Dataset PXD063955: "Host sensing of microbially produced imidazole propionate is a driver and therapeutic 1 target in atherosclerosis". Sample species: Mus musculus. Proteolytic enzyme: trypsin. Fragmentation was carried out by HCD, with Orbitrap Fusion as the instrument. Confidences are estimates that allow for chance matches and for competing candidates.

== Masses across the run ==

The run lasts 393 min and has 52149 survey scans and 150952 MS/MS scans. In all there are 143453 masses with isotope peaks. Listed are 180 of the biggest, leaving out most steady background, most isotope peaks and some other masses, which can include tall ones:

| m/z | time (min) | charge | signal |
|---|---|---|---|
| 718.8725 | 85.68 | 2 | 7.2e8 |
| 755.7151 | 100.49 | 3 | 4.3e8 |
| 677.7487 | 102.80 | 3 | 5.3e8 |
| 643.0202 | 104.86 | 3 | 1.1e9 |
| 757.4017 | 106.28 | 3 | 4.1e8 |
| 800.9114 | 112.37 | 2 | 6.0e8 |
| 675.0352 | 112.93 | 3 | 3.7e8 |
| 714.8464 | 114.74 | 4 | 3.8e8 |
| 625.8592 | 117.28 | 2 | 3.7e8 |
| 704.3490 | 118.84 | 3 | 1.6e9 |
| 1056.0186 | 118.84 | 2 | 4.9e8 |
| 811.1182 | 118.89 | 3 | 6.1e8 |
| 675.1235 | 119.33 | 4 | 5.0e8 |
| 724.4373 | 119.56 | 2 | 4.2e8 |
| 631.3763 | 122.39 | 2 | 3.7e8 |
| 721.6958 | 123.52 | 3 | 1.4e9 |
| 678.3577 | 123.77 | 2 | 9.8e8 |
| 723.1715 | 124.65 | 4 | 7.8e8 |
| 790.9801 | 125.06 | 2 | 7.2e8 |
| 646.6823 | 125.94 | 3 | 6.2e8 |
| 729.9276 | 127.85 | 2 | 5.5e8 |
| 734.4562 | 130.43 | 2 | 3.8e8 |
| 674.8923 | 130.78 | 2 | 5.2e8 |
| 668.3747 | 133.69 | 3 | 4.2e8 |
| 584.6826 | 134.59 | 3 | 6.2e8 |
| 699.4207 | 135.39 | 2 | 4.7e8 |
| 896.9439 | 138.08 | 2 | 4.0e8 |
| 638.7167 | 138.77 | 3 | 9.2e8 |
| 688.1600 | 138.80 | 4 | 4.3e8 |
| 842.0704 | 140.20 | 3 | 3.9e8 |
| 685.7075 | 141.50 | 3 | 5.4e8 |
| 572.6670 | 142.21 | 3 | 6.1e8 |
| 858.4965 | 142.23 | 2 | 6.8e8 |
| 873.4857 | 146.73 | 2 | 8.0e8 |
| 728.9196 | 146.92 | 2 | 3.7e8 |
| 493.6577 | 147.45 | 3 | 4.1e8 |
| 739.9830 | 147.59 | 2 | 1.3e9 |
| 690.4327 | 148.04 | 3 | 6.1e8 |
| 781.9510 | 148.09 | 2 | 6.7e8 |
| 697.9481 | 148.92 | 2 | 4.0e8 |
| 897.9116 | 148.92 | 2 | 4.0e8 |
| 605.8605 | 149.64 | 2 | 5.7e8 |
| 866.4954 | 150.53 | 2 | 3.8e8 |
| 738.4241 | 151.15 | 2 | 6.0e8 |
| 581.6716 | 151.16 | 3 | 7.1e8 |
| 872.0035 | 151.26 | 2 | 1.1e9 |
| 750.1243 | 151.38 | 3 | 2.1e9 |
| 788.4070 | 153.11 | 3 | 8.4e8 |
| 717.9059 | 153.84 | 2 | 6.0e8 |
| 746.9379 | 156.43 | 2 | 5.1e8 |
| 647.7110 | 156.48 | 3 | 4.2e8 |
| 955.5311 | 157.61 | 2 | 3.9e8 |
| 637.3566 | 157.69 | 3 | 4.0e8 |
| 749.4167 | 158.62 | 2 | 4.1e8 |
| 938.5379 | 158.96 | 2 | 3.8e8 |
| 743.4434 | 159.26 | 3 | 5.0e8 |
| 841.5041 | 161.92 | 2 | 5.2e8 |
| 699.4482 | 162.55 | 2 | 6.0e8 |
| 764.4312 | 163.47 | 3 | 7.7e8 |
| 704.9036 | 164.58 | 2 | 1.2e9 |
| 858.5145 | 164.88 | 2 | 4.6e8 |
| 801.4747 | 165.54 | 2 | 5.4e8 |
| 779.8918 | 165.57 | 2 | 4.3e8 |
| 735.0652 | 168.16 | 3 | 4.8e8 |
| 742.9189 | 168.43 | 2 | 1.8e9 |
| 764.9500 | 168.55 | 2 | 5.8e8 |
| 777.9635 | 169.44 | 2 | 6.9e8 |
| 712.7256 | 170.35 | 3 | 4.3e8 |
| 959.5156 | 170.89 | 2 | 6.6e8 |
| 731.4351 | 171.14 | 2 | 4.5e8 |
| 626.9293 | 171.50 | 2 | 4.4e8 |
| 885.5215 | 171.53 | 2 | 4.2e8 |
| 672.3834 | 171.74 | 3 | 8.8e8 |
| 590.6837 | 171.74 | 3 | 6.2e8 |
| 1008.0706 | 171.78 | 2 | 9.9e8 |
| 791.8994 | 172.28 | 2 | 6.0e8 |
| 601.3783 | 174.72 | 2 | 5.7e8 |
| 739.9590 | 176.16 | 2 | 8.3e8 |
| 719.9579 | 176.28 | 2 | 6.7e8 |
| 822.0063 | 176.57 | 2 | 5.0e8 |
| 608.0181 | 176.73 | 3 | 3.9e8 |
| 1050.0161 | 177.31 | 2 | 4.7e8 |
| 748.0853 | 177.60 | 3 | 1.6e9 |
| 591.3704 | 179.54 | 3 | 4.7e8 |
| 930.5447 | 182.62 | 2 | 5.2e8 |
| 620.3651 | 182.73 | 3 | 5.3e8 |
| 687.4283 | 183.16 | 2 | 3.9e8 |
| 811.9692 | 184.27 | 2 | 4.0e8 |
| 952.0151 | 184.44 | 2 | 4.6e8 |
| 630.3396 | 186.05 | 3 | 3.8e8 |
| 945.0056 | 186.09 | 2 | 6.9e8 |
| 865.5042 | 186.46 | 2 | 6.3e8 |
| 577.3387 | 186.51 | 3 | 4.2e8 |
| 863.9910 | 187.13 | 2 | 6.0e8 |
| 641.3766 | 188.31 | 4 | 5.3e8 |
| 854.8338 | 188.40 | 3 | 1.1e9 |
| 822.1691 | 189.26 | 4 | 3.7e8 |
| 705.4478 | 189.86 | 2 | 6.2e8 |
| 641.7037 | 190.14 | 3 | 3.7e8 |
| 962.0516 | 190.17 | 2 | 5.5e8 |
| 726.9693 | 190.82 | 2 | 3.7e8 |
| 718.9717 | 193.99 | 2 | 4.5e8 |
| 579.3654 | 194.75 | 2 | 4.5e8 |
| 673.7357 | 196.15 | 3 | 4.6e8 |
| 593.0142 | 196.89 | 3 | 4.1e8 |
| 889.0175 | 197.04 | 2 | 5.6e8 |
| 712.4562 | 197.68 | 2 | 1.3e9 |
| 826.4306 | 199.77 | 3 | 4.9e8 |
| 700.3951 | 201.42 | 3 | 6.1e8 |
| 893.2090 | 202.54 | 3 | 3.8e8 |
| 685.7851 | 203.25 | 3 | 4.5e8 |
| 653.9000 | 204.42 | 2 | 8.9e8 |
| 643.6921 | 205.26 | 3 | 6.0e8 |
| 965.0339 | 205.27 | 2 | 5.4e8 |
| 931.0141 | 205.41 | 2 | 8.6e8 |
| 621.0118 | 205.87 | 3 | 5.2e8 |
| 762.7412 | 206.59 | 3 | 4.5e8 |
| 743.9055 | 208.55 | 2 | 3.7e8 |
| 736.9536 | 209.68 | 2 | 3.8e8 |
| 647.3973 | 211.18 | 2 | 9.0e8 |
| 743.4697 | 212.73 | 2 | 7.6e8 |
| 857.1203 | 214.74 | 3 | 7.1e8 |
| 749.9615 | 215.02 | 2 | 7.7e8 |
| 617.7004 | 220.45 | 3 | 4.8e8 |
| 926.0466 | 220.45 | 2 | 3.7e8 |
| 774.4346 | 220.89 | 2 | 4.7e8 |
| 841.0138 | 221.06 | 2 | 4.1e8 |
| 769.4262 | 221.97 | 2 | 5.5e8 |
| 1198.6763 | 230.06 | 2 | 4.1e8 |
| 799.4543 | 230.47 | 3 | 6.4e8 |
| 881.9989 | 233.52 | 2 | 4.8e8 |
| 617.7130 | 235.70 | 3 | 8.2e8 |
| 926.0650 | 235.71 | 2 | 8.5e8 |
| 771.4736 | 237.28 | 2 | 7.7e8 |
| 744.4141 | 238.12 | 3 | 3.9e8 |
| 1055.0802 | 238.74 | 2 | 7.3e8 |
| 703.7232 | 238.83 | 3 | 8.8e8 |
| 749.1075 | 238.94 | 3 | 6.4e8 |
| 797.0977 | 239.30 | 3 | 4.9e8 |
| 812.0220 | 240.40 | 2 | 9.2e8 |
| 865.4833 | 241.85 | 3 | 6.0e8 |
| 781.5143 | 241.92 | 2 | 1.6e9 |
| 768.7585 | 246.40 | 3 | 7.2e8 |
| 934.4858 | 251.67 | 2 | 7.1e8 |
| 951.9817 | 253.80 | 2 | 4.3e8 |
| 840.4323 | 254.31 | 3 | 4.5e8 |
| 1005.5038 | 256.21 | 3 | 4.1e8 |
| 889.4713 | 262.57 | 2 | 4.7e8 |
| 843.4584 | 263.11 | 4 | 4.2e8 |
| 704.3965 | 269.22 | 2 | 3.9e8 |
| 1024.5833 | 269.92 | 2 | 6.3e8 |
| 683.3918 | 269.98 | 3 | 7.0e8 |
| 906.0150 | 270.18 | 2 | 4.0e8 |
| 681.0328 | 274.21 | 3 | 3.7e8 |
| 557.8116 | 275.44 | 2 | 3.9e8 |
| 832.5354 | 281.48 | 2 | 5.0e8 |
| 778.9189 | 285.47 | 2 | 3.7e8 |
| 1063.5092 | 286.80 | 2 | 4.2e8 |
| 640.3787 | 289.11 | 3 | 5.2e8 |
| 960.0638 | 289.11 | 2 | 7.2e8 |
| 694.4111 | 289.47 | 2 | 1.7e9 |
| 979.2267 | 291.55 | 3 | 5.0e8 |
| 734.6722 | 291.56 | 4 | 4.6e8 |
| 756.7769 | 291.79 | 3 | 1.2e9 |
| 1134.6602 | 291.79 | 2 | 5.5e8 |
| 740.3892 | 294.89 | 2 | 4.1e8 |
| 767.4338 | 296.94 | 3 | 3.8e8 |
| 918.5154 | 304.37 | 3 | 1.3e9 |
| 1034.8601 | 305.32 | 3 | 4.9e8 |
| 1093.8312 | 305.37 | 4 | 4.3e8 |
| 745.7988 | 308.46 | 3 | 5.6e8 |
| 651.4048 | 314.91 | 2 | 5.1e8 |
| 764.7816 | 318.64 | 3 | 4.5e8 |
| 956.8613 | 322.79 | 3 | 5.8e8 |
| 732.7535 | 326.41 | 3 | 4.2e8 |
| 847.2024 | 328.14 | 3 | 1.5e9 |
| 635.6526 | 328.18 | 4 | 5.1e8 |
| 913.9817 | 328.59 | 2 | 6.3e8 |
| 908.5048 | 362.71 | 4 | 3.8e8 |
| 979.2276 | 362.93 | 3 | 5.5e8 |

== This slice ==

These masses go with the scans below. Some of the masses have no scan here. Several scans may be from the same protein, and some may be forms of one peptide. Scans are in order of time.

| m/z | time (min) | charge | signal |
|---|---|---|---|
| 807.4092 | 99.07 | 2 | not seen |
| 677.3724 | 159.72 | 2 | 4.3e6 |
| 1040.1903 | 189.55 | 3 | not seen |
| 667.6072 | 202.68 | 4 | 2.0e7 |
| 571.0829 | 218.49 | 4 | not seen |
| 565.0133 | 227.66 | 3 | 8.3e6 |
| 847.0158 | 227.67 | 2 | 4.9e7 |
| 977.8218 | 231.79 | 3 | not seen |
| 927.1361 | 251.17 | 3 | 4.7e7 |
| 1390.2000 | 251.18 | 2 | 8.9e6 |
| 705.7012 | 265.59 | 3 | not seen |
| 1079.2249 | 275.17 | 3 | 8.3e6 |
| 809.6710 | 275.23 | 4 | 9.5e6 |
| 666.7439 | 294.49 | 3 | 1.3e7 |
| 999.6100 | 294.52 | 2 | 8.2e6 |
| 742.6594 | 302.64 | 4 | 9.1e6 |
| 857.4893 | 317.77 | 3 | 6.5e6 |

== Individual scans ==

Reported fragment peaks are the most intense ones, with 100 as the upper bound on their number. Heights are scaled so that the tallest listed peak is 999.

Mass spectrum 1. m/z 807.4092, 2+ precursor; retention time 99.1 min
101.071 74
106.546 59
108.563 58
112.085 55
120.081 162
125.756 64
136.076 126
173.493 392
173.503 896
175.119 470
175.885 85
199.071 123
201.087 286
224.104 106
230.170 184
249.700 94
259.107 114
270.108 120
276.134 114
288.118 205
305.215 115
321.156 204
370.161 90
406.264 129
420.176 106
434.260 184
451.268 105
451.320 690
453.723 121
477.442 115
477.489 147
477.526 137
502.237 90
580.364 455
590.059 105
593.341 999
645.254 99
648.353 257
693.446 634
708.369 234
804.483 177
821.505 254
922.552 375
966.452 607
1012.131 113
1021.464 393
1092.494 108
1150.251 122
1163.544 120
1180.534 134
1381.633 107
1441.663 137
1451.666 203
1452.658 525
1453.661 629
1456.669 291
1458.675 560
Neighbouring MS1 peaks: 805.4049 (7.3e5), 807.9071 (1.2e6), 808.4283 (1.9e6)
Best candidate: (tmtpro)-EVDEEDAALYR
Confidence in the match: fairly confident
Labelled peaks: [(136.076, "Imm-Y"), (175.119, "y1"), (305.215, "cleaved tag"), (321.156, "y2-NH3"), (406.264, "a1"), (434.260, "b1"), (451.268, "y3"), (593.341, "y5"), (648.353, "b3"), (708.369, "y6"), (966.452, "y8"), (1021.464, "b6"), (1092.494, "b7"), (1163.544, "b8"), (1180.534, "y10")]

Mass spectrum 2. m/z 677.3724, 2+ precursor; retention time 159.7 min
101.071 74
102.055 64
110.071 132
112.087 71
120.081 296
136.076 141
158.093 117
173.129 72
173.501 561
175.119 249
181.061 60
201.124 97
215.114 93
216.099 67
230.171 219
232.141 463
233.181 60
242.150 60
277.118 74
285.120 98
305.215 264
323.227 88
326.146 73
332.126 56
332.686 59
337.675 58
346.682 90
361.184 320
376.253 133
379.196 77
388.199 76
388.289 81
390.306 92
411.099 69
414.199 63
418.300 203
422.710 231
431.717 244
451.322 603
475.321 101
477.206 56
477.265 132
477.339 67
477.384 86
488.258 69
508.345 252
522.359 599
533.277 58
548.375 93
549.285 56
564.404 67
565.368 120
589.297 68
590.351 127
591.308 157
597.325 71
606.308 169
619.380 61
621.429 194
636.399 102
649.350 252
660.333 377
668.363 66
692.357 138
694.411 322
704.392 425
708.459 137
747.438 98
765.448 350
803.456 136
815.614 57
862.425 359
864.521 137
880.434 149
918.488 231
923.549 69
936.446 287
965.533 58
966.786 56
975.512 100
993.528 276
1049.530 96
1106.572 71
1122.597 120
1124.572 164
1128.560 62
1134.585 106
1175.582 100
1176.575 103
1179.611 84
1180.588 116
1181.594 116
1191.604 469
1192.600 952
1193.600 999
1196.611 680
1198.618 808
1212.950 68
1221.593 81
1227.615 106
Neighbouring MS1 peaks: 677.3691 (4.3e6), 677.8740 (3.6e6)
Best candidate: (tmtpro)-LFEAVEEGR
Confidence in the match: confident
Labelled peaks: [(102.055, "Imm-E"), (112.087, "Imm-R-NH3"), (120.081, "Imm-F"), (158.093, "y1-NH3"), (175.119, "y1"), (215.114, "y2-NH3"), (232.141, "y2"), (305.215, "cleaved tag"), (361.184, "y3"), (390.306, "a1"), (418.300, "b1"), (565.368, "b2"), (589.297, "y5"), (660.333, "y6"), (668.363, "parent-H2O++"), (694.411, "b3"), (747.438, "b4-H2O"), (765.448, "b4"), (864.521, "b5"), (936.446, "y8"), (1122.597, "b7")]

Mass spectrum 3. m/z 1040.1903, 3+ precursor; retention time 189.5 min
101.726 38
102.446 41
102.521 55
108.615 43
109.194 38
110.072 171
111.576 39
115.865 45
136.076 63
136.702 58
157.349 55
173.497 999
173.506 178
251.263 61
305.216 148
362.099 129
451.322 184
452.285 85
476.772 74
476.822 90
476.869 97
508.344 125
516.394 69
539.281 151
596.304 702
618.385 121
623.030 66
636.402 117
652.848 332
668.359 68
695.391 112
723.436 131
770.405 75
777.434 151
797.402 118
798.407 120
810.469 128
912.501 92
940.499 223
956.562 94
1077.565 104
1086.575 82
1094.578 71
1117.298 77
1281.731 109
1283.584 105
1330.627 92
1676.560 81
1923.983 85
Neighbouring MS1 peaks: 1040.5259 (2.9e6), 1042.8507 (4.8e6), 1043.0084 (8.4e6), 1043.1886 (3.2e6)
Best candidate: (tmtpro)-EIETYHNLLEGGQEDFESSGAGK(tmtpro)
Confidence in the match: confident
Labelled peaks: [(110.072, "Imm-H"), (136.076, "Imm-Y"), (305.216, "cleaved tag"), (451.322, "y1"), (508.344, "y2"), (539.281, "b6++"), (596.304, "b7++"), (636.402, "y4"), (652.848, "b8++"), (723.436, "y5"), (777.434, "b4"), (810.469, "y6"), (912.501, "a5"), (940.499, "b5"), (1077.565, "b6"), (1086.575, "y8")]

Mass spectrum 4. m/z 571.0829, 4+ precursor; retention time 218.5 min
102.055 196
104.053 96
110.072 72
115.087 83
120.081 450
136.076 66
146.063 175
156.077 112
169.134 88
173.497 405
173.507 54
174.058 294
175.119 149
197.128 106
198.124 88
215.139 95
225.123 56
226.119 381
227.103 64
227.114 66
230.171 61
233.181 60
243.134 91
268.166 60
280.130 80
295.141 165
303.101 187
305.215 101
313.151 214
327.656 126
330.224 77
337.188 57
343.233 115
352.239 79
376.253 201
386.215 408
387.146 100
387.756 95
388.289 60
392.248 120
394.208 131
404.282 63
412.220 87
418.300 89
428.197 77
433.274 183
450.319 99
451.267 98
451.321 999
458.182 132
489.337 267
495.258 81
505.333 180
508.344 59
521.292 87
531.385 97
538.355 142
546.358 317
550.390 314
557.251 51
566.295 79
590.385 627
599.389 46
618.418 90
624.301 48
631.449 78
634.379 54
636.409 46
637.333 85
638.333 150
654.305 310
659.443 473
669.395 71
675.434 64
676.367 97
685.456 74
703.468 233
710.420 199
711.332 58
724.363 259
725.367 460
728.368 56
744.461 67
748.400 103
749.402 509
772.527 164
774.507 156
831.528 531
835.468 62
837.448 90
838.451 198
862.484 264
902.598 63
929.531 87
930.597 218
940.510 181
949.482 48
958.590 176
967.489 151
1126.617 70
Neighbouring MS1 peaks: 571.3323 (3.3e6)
Best candidate: (tmtpro)-AITIAGVPQSVTEC(cam)VK(tmtpro)
Confidence in the match: confident
Labelled peaks: [(102.055, "Imm-E"), (295.141, "int PQS-H2O"), (305.215, "cleaved tag"), (313.151, "int PQS"), (376.253, "b1"), (412.220, "int VPQS"), (451.321, "y1"), (489.337, "b2"), (550.390, "y2"), (590.385, "b3"), (676.367, "y9++"), (685.456, "b4-H2O"), (703.468, "b4"), (710.420, "y3"), (774.507, "b5"), (831.528, "b6"), (902.598, "a7"), (930.597, "b7"), (940.510, "y5"), (1126.617, "y7")]

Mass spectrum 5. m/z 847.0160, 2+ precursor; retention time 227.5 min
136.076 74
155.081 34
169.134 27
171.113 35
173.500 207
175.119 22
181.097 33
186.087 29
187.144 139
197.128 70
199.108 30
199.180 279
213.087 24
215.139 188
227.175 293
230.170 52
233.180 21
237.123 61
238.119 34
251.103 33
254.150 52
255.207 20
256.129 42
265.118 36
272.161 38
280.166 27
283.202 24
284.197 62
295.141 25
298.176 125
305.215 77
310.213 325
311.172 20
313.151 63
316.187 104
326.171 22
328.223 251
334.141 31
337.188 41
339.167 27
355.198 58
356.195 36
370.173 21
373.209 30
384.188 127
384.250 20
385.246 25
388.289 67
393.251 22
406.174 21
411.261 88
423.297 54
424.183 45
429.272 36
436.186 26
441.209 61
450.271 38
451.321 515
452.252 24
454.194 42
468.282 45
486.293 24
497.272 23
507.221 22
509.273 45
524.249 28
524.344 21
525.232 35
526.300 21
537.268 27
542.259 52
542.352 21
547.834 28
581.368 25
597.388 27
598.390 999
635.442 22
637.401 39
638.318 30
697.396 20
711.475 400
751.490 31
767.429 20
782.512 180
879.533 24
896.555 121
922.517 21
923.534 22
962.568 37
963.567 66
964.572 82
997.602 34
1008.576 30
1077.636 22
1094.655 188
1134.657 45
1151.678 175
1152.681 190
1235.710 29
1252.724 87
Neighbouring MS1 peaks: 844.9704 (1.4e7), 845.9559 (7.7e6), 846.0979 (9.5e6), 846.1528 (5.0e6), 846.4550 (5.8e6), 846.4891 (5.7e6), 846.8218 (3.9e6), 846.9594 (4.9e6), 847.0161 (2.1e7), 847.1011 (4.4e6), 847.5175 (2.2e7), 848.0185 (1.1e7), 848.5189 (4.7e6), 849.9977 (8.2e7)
Best candidate: IITLTGPTNAIFK(tmtpro)
Confidence in the match: confident
Labelled peaks: [(155.081, "int GP"), (171.113, "int PT-CO"), (181.097, "int PT-H2O"), (186.087, "int NA"), (187.144, "int IT-CO"), (197.128, "int IT-H2O"), (199.108, "int PT"), (199.180, "a2"), (215.139, "int IT"), (227.175, "b2"), (238.119, "int TGP-H2O"), (254.150, "int LTG-H2O"), (256.129, "int TGP"), (272.161, "int LTG"), (295.141, "int PTN-H2O"), (298.176, "int TLT-H2O"), (305.215, "cleaved tag"), (310.213, "b3-H2O"), (313.151, "int PTN"), (316.187, "int TLT"), (328.223, "b3"), (370.173, "int GPTN"), (373.209, "int TLTG"), (384.188, "int PTNA"), (423.297, "b4-H2O"), (429.272, "int ITLT"), (451.321, "y1"), (497.272, "int PTNAI"), (524.344, "b5-H2O"), (542.352, "b5"), (547.834, "y7++"), (581.368, "b6-H2O"), (598.390, "y2"), (711.475, "y3"), (782.512, "y4"), (879.533, "y5-NH3"), (896.555, "y5"), (997.602, "y6"), (1077.636, "b11-H2O"), (1094.655, "y7"), (1134.657, "y8-NH3"), (1151.678, "y8"), (1152.681, "y8 isotope"), (1235.710, "y9-NH3"), (1252.724, "y9")]

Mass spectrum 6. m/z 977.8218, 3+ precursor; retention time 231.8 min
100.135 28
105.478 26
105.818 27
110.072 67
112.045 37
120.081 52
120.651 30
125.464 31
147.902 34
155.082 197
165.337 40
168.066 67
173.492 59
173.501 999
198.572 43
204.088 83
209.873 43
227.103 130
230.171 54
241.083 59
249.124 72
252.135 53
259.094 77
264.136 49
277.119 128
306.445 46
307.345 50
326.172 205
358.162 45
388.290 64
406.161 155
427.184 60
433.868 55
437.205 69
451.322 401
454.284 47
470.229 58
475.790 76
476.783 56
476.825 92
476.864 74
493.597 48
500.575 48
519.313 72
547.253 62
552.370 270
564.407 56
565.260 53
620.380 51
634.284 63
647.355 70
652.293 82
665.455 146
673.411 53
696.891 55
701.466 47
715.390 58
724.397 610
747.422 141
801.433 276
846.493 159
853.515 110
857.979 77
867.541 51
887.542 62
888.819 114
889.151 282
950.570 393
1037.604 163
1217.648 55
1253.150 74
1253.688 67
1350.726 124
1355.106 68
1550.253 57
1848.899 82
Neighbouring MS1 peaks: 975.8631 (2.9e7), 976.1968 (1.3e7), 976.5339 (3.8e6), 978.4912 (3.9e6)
Best candidate: FEEVEEEPEVIPGPPSESPGMLTK(tmtpro)
Confidence in the match: confident
Labelled peaks: [(120.081, "Imm-F"), (249.124, "a2"), (252.135, "int PGP"), (277.119, "b2"), (326.172, "int PEV"), (358.162, "int EEV"), (406.161, "b3"), (451.322, "y1"), (475.790, "y6++"), (552.370, "y2"), (565.260, "int PGPPSE"), (665.455, "y3"), (715.390, "y11-H2O++"), (724.397, "y11++"), (801.433, "y13++"), (853.515, "y5"), (857.979, "y14++"), (950.570, "y6"), (1037.604, "y7"), (1253.688, "y9"), (1350.726, "y10")]

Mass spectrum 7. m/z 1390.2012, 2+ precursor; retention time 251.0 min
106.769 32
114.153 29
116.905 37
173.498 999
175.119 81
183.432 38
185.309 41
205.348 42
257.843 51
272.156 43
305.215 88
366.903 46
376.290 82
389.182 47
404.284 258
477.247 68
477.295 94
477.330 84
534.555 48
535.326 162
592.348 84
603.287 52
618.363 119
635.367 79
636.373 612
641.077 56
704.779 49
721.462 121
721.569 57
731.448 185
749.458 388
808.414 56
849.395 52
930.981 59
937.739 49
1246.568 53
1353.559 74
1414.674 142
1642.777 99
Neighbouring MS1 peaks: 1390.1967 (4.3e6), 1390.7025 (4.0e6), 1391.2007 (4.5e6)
Best candidate: (tmtpro)-VMTIPYQPMPASSPVIC(cam)AGGQDR
Confidence in the match: fairly confident
Labelled peaks: [(175.119, "y1"), (305.215, "cleaved tag"), (376.290, "a1"), (389.182, "int PYQ"), (404.284, "b1"), (535.326, "b2"), (603.287, "y6"), (618.363, "b3-H2O"), (636.373, "b3"), (721.462, "a4"), (731.448, "b4-H2O"), (749.458, "b4"), (1414.674, "y14"), (1642.777, "y16")]

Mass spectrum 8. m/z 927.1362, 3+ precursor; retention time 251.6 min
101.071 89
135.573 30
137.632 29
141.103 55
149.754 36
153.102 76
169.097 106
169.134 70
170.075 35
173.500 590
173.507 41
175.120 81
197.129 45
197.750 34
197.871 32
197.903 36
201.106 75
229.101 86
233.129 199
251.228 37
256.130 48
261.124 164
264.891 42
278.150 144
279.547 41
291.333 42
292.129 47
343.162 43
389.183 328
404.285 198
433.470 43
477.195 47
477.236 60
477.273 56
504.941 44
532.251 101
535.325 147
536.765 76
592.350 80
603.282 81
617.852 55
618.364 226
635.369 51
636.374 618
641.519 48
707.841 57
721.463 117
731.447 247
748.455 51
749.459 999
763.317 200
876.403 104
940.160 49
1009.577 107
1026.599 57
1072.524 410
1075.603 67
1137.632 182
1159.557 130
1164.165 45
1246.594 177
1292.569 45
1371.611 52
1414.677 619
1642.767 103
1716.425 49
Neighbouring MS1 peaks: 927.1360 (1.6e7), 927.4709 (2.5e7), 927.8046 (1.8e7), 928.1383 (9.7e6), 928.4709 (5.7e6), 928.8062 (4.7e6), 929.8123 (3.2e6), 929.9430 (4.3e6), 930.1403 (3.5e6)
Same neutral mass as scan 7, in a different charge state. The peaks in common include scan 7's b1, b2, b3, b4, y1, y6, y14 and y16.
Best candidate: (tmtpro)-VMTIPYQPMPASSPVIC(cam)AGGQDR
Confidence in the match: confident
Labelled peaks: [(101.071, "Imm-Q"), (141.103, "int PA-CO"), (169.097, "int PA"), (169.134, "int PV-CO"), (175.120, "y1"), (197.129, "int PV"), (201.106, "int PM-CO"), (229.101, "int PM"), (233.129, "int PY-CO"), (256.130, "int PAS"), (261.124, "int PY"), (292.129, "int YQ"), (343.162, "int PASS"), (389.183, "int PYQ"), (404.285, "b1"), (532.251, "y5"), (535.325, "b2"), (536.765, "y10++"), (603.282, "y6"), (618.364, "b3-H2O"), (636.374, "b3"), (707.841, "y14++"), (721.463, "a4"), (731.447, "b4-H2O"), (749.459, "b4"), (763.317, "y7"), (876.403, "y8"), (1009.577, "b6"), (1072.524, "y10"), (1137.632, "b7"), (1159.557, "y11"), (1246.594, "y12"), (1414.677, "y14"), (1642.767, "y16")]

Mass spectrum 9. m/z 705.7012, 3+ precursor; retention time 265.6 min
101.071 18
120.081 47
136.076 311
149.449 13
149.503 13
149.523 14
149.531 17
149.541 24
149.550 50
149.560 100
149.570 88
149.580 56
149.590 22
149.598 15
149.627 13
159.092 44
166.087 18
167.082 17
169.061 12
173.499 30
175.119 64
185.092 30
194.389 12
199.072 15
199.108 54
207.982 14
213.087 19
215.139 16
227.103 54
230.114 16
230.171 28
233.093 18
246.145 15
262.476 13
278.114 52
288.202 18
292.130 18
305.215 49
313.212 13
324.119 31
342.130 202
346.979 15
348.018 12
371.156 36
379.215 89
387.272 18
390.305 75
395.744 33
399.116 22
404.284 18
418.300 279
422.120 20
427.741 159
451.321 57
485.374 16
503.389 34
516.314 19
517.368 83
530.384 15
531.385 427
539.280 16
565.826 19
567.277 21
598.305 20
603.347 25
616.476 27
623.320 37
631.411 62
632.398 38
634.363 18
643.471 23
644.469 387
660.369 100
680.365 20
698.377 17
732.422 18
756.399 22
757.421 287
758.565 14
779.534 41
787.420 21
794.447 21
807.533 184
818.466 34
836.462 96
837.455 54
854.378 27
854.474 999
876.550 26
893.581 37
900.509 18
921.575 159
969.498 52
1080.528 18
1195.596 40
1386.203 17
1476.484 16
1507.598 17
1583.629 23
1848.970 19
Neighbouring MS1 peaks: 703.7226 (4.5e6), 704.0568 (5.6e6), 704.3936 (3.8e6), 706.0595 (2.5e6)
Best candidate: (tmtpro)-ITEAPSDDQPPGTDLVR
Confidence in the match: tentative
Labelled peaks: [(101.071, "Imm-Q"), (175.119, "y1"), (305.215, "cleaved tag"), (371.156, "int APSD"), (379.215, "y7++"), (387.272, "y3"), (390.305, "a1"), (418.300, "b1"), (427.741, "y8++"), (603.347, "y5"), (660.369, "y6"), (757.421, "y7"), (836.462, "y8-H2O"), (837.455, "y8-NH3"), (854.474, "y8"), (1080.528, "y10-NH3")]
Further peaks fit a co-eluting peptide: (tmtpro)-LLIYNPEDPPGSEVLR [z=3] - y2 288.202, y4 516.314, b2 531.385, b3 644.469, b4 807.533, b5 921.575, y9 969.498, y11 1195.596

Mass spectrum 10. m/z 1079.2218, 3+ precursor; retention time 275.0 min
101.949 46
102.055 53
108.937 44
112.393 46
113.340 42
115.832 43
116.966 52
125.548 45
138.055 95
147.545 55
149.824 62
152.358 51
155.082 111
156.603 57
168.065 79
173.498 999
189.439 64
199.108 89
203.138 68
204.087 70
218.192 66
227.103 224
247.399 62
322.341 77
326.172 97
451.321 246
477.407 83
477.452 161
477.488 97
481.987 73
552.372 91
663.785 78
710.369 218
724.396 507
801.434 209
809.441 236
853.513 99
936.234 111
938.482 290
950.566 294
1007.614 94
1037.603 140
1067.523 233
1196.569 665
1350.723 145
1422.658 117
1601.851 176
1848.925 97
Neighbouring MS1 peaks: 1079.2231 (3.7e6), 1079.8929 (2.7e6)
Relative to scan 6, this peptide measures about 304.20 Da heavier. The peaks in common include that scan's y1, y2, y5, y6, y7, y10, y11++ and y13++. Shifted by that mass: scan 6's b3 to 710.369.
Best candidate: (tmtpro)-FEEVEEEPEVIPGPPSESPGMLTK(tmtpro)
Confidence in the match: confident
Labelled peaks: [(102.055, "Imm-E"), (155.082, "int PG"), (199.108, "int EP-CO"), (227.103, "int EP"), (326.172, "int PEV"), (451.321, "y1"), (552.372, "y2"), (710.369, "b3"), (724.396, "y11++"), (801.434, "y13++"), (809.441, "b4"), (853.513, "y5"), (938.482, "b5"), (950.566, "y6"), (1037.603, "y7"), (1067.523, "b6"), (1196.569, "b7"), (1350.723, "y10"), (1422.658, "b9"), (1601.851, "y13")]

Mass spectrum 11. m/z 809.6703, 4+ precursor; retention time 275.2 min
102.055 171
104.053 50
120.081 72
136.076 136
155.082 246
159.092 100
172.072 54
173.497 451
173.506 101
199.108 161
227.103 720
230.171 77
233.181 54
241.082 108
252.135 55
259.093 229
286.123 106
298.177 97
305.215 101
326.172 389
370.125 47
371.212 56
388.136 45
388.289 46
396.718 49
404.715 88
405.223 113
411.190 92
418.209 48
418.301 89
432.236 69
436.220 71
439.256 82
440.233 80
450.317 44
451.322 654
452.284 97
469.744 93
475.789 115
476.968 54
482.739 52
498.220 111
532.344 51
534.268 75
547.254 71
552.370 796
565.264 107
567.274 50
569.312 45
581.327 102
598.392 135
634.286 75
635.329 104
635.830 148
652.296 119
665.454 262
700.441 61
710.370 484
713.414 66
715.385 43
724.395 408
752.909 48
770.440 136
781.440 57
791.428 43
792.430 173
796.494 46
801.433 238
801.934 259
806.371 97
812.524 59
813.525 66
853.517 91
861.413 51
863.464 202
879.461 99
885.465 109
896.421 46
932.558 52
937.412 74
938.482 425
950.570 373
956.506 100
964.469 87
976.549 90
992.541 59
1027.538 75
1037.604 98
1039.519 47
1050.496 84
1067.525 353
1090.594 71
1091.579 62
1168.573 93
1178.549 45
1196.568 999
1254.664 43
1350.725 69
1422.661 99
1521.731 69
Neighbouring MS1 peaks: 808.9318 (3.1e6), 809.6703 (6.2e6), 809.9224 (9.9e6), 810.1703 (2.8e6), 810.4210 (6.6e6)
Same neutral mass as scan 10, at another charge and at about the same time. Shared peaks include that scan's y1, y2, y5, y6, y7, y10, y11++ and y13++.
Best candidate: (tmtpro)-FEEVEEEPEVIPGPPSESPGMLTK(tmtpro)
Confidence in the match: confident
Labelled peaks: [(102.055, "Imm-E"), (104.053, "Imm-M"), (120.081, "Imm-F"), (155.082, "int PG"), (199.108, "int EP-CO"), (227.103, "int EP"), (241.082, "int EE-H2O"), (252.135, "int PGP"), (259.093, "int EE"), (286.123, "int PGM"), (305.215, "cleaved tag"), (326.172, "int PEV"), (370.125, "int EEE-H2O"), (388.136, "int EEE"), (411.190, "int PPSE"), (436.220, "int PGPPS"), (439.256, "int PEVI"), (451.322, "y1"), (452.284, "b1"), (475.789, "y6++"), (498.220, "int PPSES"), (552.370, "y2"), (565.264, "int PGPPSE"), (581.327, "b2"), (665.454, "y3"), (710.370, "b3"), (715.385, "y11-H2O++"), (724.395, "y11++"), (752.909, "y12++"), (791.428, "b4-H2O"), (792.430, "y13-H2O++"), (796.494, "y4"), (801.433, "y13++"), (801.934, "y13++ isotope"), (853.517, "y5"), (932.558, "y6-H2O"), (938.482, "b5"), (950.570, "y6"), (1037.604, "y7"), (1067.525, "b6"), (1168.573, "a7"), (1178.549, "b7-H2O"), (1196.568, "b7"), (1350.725, "y10"), (1422.661, "b9"), (1521.731, "b10")]
Further peaks fit a co-eluting peptide: (tmtpro)-LNMEAINYM(ox)AADGDFK(tmtpro) [z=3] - b2 532.344, y2 598.392, y3 713.414, y4 770.440, b5 863.464, y5 885.465, y6 956.506, b6 976.549, y7 1027.538, b7 1090.594

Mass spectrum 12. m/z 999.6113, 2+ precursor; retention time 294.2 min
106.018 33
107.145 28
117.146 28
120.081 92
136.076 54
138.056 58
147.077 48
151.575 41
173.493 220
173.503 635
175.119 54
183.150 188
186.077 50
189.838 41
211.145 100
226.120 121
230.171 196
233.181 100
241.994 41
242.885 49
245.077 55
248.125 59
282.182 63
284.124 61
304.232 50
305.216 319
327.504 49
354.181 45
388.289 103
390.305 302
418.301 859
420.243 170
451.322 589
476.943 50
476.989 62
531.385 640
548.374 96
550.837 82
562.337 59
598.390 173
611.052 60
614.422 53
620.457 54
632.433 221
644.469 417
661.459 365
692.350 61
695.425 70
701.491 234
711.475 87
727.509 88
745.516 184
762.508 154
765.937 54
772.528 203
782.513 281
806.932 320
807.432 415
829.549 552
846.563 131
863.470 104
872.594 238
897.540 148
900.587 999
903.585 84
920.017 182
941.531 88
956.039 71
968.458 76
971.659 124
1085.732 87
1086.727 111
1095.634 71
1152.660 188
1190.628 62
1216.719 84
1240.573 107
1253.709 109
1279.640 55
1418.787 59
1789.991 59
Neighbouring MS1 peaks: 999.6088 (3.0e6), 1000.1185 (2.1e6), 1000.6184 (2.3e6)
Compared with scan 5, the neutral mass is about 305.19 Da heavier. Recurring here: scan 5's y1, y2, y3 and y4.
Best candidate: (tmtpro)-IITLTGPTN(deam)AIFK(tmtpro)
Confidence in the match: confident
Labelled peaks: [(120.081, "Imm-F"), (305.216, "cleaved tag"), (390.305, "a1"), (418.301, "b1"), (451.322, "y1"), (531.385, "b2"), (598.390, "y2"), (614.422, "b3-H2O"), (632.433, "b3"), (711.475, "y3"), (727.509, "b4-H2O"), (745.516, "b4"), (782.513, "y4"), (846.563, "b5"), (897.540, "y5"), (903.585, "b6"), (1095.634, "y7"), (1152.660, "y8"), (1216.719, "b9"), (1253.709, "y9")]

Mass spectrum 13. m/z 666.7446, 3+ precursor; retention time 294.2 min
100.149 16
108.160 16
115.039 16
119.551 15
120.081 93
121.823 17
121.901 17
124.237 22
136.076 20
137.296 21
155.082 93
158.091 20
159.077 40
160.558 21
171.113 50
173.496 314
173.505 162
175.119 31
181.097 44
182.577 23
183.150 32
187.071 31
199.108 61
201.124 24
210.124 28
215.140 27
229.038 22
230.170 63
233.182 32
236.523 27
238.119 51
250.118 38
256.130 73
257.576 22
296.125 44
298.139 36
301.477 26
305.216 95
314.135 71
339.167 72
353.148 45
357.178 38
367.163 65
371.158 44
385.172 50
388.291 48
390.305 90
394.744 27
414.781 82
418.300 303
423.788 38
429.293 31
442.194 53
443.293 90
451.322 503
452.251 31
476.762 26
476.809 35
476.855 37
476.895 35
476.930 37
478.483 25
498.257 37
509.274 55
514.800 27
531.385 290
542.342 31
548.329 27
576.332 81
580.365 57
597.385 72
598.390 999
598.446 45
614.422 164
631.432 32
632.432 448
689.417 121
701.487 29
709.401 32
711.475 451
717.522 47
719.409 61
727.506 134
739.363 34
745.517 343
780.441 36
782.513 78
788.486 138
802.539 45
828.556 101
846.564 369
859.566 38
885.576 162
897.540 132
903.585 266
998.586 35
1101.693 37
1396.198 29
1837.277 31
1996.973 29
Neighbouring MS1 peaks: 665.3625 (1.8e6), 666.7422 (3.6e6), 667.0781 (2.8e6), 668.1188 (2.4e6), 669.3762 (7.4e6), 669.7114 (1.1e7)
The same neutral mass as scan 12, in a different charge state and at about the same time. Shared peaks include that scan's b4, b5, b6, y1, y2, y3, y4 and y5.
Best candidate: (tmtpro)-IITLTGPTN(deam)AIFK(tmtpro)
Confidence in the match: confident
Labelled peaks: [(120.081, "Imm-F"), (155.082, "int GP"), (159.077, "int TG"), (171.113, "int PT-CO"), (181.097, "int PT-H2O"), (187.071, "int N(deam)A"), (199.108, "int PT"), (215.140, "int IT"), (238.119, "int TGP-H2O"), (256.130, "int TGP"), (296.125, "int PTN(deam)-H2O"), (305.216, "cleaved tag"), (314.135, "int PTN(deam)"), (357.178, "int TGPT"), (371.158, "int GPTN(deam)"), (385.172, "int PTN(deam)A"), (390.305, "a1"), (418.300, "b1"), (451.322, "y1"), (498.257, "int PTN(deam)AI"), (531.385, "b2"), (548.329, "y7++"), (598.390, "y2"), (614.422, "b3-H2O"), (632.432, "b3"), (711.475, "y3"), (717.522, "a4"), (727.506, "b4-H2O"), (745.517, "b4"), (782.513, "y4"), (828.556, "b5-H2O"), (846.564, "b5"), (885.576, "b6-H2O"), (897.540, "y5"), (903.585, "b6"), (998.586, "y6"), (1101.693, "b8")]

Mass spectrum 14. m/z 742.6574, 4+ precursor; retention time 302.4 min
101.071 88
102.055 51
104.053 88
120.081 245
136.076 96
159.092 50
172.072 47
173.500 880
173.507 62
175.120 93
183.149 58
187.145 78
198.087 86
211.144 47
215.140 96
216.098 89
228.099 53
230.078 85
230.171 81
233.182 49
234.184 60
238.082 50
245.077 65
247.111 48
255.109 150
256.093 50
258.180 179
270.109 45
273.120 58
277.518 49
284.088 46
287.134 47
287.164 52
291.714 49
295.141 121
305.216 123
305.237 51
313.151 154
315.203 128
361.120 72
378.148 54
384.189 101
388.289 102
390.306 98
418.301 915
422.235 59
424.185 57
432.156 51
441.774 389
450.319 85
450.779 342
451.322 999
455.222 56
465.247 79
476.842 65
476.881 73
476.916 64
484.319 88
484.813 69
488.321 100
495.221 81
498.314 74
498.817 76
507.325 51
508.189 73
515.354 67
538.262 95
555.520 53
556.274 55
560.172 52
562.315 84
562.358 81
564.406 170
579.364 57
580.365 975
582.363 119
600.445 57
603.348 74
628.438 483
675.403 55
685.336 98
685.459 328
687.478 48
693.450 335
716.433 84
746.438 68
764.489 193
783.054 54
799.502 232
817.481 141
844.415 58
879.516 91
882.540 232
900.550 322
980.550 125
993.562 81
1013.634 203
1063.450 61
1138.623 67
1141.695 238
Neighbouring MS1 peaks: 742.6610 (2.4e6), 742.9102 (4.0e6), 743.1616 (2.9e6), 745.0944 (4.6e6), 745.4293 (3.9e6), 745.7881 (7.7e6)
Best candidate: (tmtpro)-LPIGNTIQPSQAATFMNDAIEK(tmtpro)
Confidence in the match: confident
Labelled peaks: [(101.071, "Imm-Q"), (102.055, "Imm-E"), (104.053, "Imm-M"), (120.081, "Imm-F"), (172.072, "int GN"), (183.149, "int PI-CO"), (187.145, "int TI-CO"), (198.087, "int NT-H2O"), (211.144, "int PI"), (215.140, "int TI"), (216.098, "int NT"), (230.078, "int ND"), (255.109, "int GNT-H2O"), (273.120, "int GNT"), (287.134, "int SQA"), (295.141, "int QPS-H2O"), (305.216, "cleaved tag"), (313.151, "int QPS"), (361.120, "int MND"), (384.189, "int PSQA"), (390.306, "a1"), (418.301, "b1"), (432.156, "int MNDA"), (451.322, "y1"), (508.189, "int FMND"), (515.354, "b2"), (556.274, "int PSQAAT"), (562.358, "y2-H2O"), (580.365, "y2"), (600.445, "a3"), (628.438, "b3"), (685.459, "b4"), (693.450, "y3"), (764.489, "y4"), (799.502, "b5"), (879.516, "y5"), (882.540, "b6-H2O"), (900.550, "b6"), (993.562, "y6"), (1013.634, "b7"), (1141.695, "b8")]

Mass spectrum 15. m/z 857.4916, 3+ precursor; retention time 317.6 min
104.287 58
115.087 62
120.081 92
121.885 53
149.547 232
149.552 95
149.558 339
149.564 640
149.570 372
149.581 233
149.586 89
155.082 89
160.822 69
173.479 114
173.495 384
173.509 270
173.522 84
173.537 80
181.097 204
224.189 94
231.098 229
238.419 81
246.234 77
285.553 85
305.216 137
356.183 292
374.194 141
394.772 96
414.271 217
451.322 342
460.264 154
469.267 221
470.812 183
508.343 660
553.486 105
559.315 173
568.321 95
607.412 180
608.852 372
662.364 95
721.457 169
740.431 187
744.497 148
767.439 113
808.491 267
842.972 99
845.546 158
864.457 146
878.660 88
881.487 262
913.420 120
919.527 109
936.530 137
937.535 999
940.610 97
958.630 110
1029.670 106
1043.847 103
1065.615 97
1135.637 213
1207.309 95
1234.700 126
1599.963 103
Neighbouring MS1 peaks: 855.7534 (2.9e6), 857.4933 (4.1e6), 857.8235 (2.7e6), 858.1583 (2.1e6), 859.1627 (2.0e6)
Best candidate: (tmtpro)-VLGFSEPTVVTAALNC(cam)VGK(tmtpro)
Confidence in the match: confident
Labelled peaks: [(120.081, "Imm-F"), (305.216, "cleaved tag"), (451.322, "y1"), (508.343, "y2"), (607.412, "y3"), (721.457, "b4"), (767.439, "y4"), (808.491, "b5"), (864.457, "y5-NH3"), (881.487, "y5"), (919.527, "b6-H2O"), (937.535, "b6"), (1065.615, "y7"), (1135.637, "b8"), (1234.700, "b9")]

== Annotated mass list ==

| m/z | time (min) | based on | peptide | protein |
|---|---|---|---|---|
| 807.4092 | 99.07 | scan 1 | (tmtpro)-EVDEEDAALYR | Ric8a |
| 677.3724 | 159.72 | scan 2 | (tmtpro)-LFEAVEEGR | Prpf3 |
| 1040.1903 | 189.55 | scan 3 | (tmtpro)-EIETYHNLLEGGQEDFESSGAGK(tmtpro) | KRT9 of Homo sapiens (or a close relative), a contaminant |
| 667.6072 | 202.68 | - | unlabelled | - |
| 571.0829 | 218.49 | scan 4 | (tmtpro)-AITIAGVPQSVTEC(cam)VK(tmtpro) | Pcbp1 |
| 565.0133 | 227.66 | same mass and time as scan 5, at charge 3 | IITLTGPTNAIFK(tmtpro) | Pcbp1 |
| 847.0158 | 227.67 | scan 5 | IITLTGPTNAIFK(tmtpro) | Pcbp1 |
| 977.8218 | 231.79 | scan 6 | FEEVEEEPEVIPGPPSESPGMLTK(tmtpro) | Prpf3 |
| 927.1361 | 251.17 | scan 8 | (tmtpro)-VMTIPYQPMPASSPVIC(cam)AGGQDR | Pcbp1 |
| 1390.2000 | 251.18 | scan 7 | (tmtpro)-VMTIPYQPMPASSPVIC(cam)AGGQDR | Pcbp1 |
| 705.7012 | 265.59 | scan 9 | (tmtpro)-ITEAPSDDQPPGTDLVR (uncertain) | - |
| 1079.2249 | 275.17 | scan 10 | (tmtpro)-FEEVEEEPEVIPGPPSESPGMLTK(tmtpro) | Prpf3 |
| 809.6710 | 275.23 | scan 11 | (tmtpro)-FEEVEEEPEVIPGPPSESPGMLTK(tmtpro) | Prpf3 |
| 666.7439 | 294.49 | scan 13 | (tmtpro)-IITLTGPTN(deam)AIFK(tmtpro) | Pcbp1 |
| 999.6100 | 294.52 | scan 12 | (tmtpro)-IITLTGPTN(deam)AIFK(tmtpro) | Pcbp1 |
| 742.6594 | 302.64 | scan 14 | (tmtpro)-LPIGNTIQPSQAATFMNDAIEK(tmtpro) | Prpf3 |
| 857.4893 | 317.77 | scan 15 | (tmtpro)-VLGFSEPTVVTAALNC(cam)VGK(tmtpro) | Prpf3 |

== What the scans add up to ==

- Scans 2, 6, 10, 11, 14 and 15: 4 peptides of U4/U6 small nuclear ribonucleoprotein Prp3 (Prpf3, Q922U1). These scans cover residues 22-40, 66-74, 116-139 and 181-202 of its 683 residues.
- Scans 4, 5, 7, 8, 12 and 13: 3 peptides of Poly(rC)-binding protein 1 (Pcbp1, P60335). These scans cover residues 58-70, 145-160 and 178-200 of its 356 residues.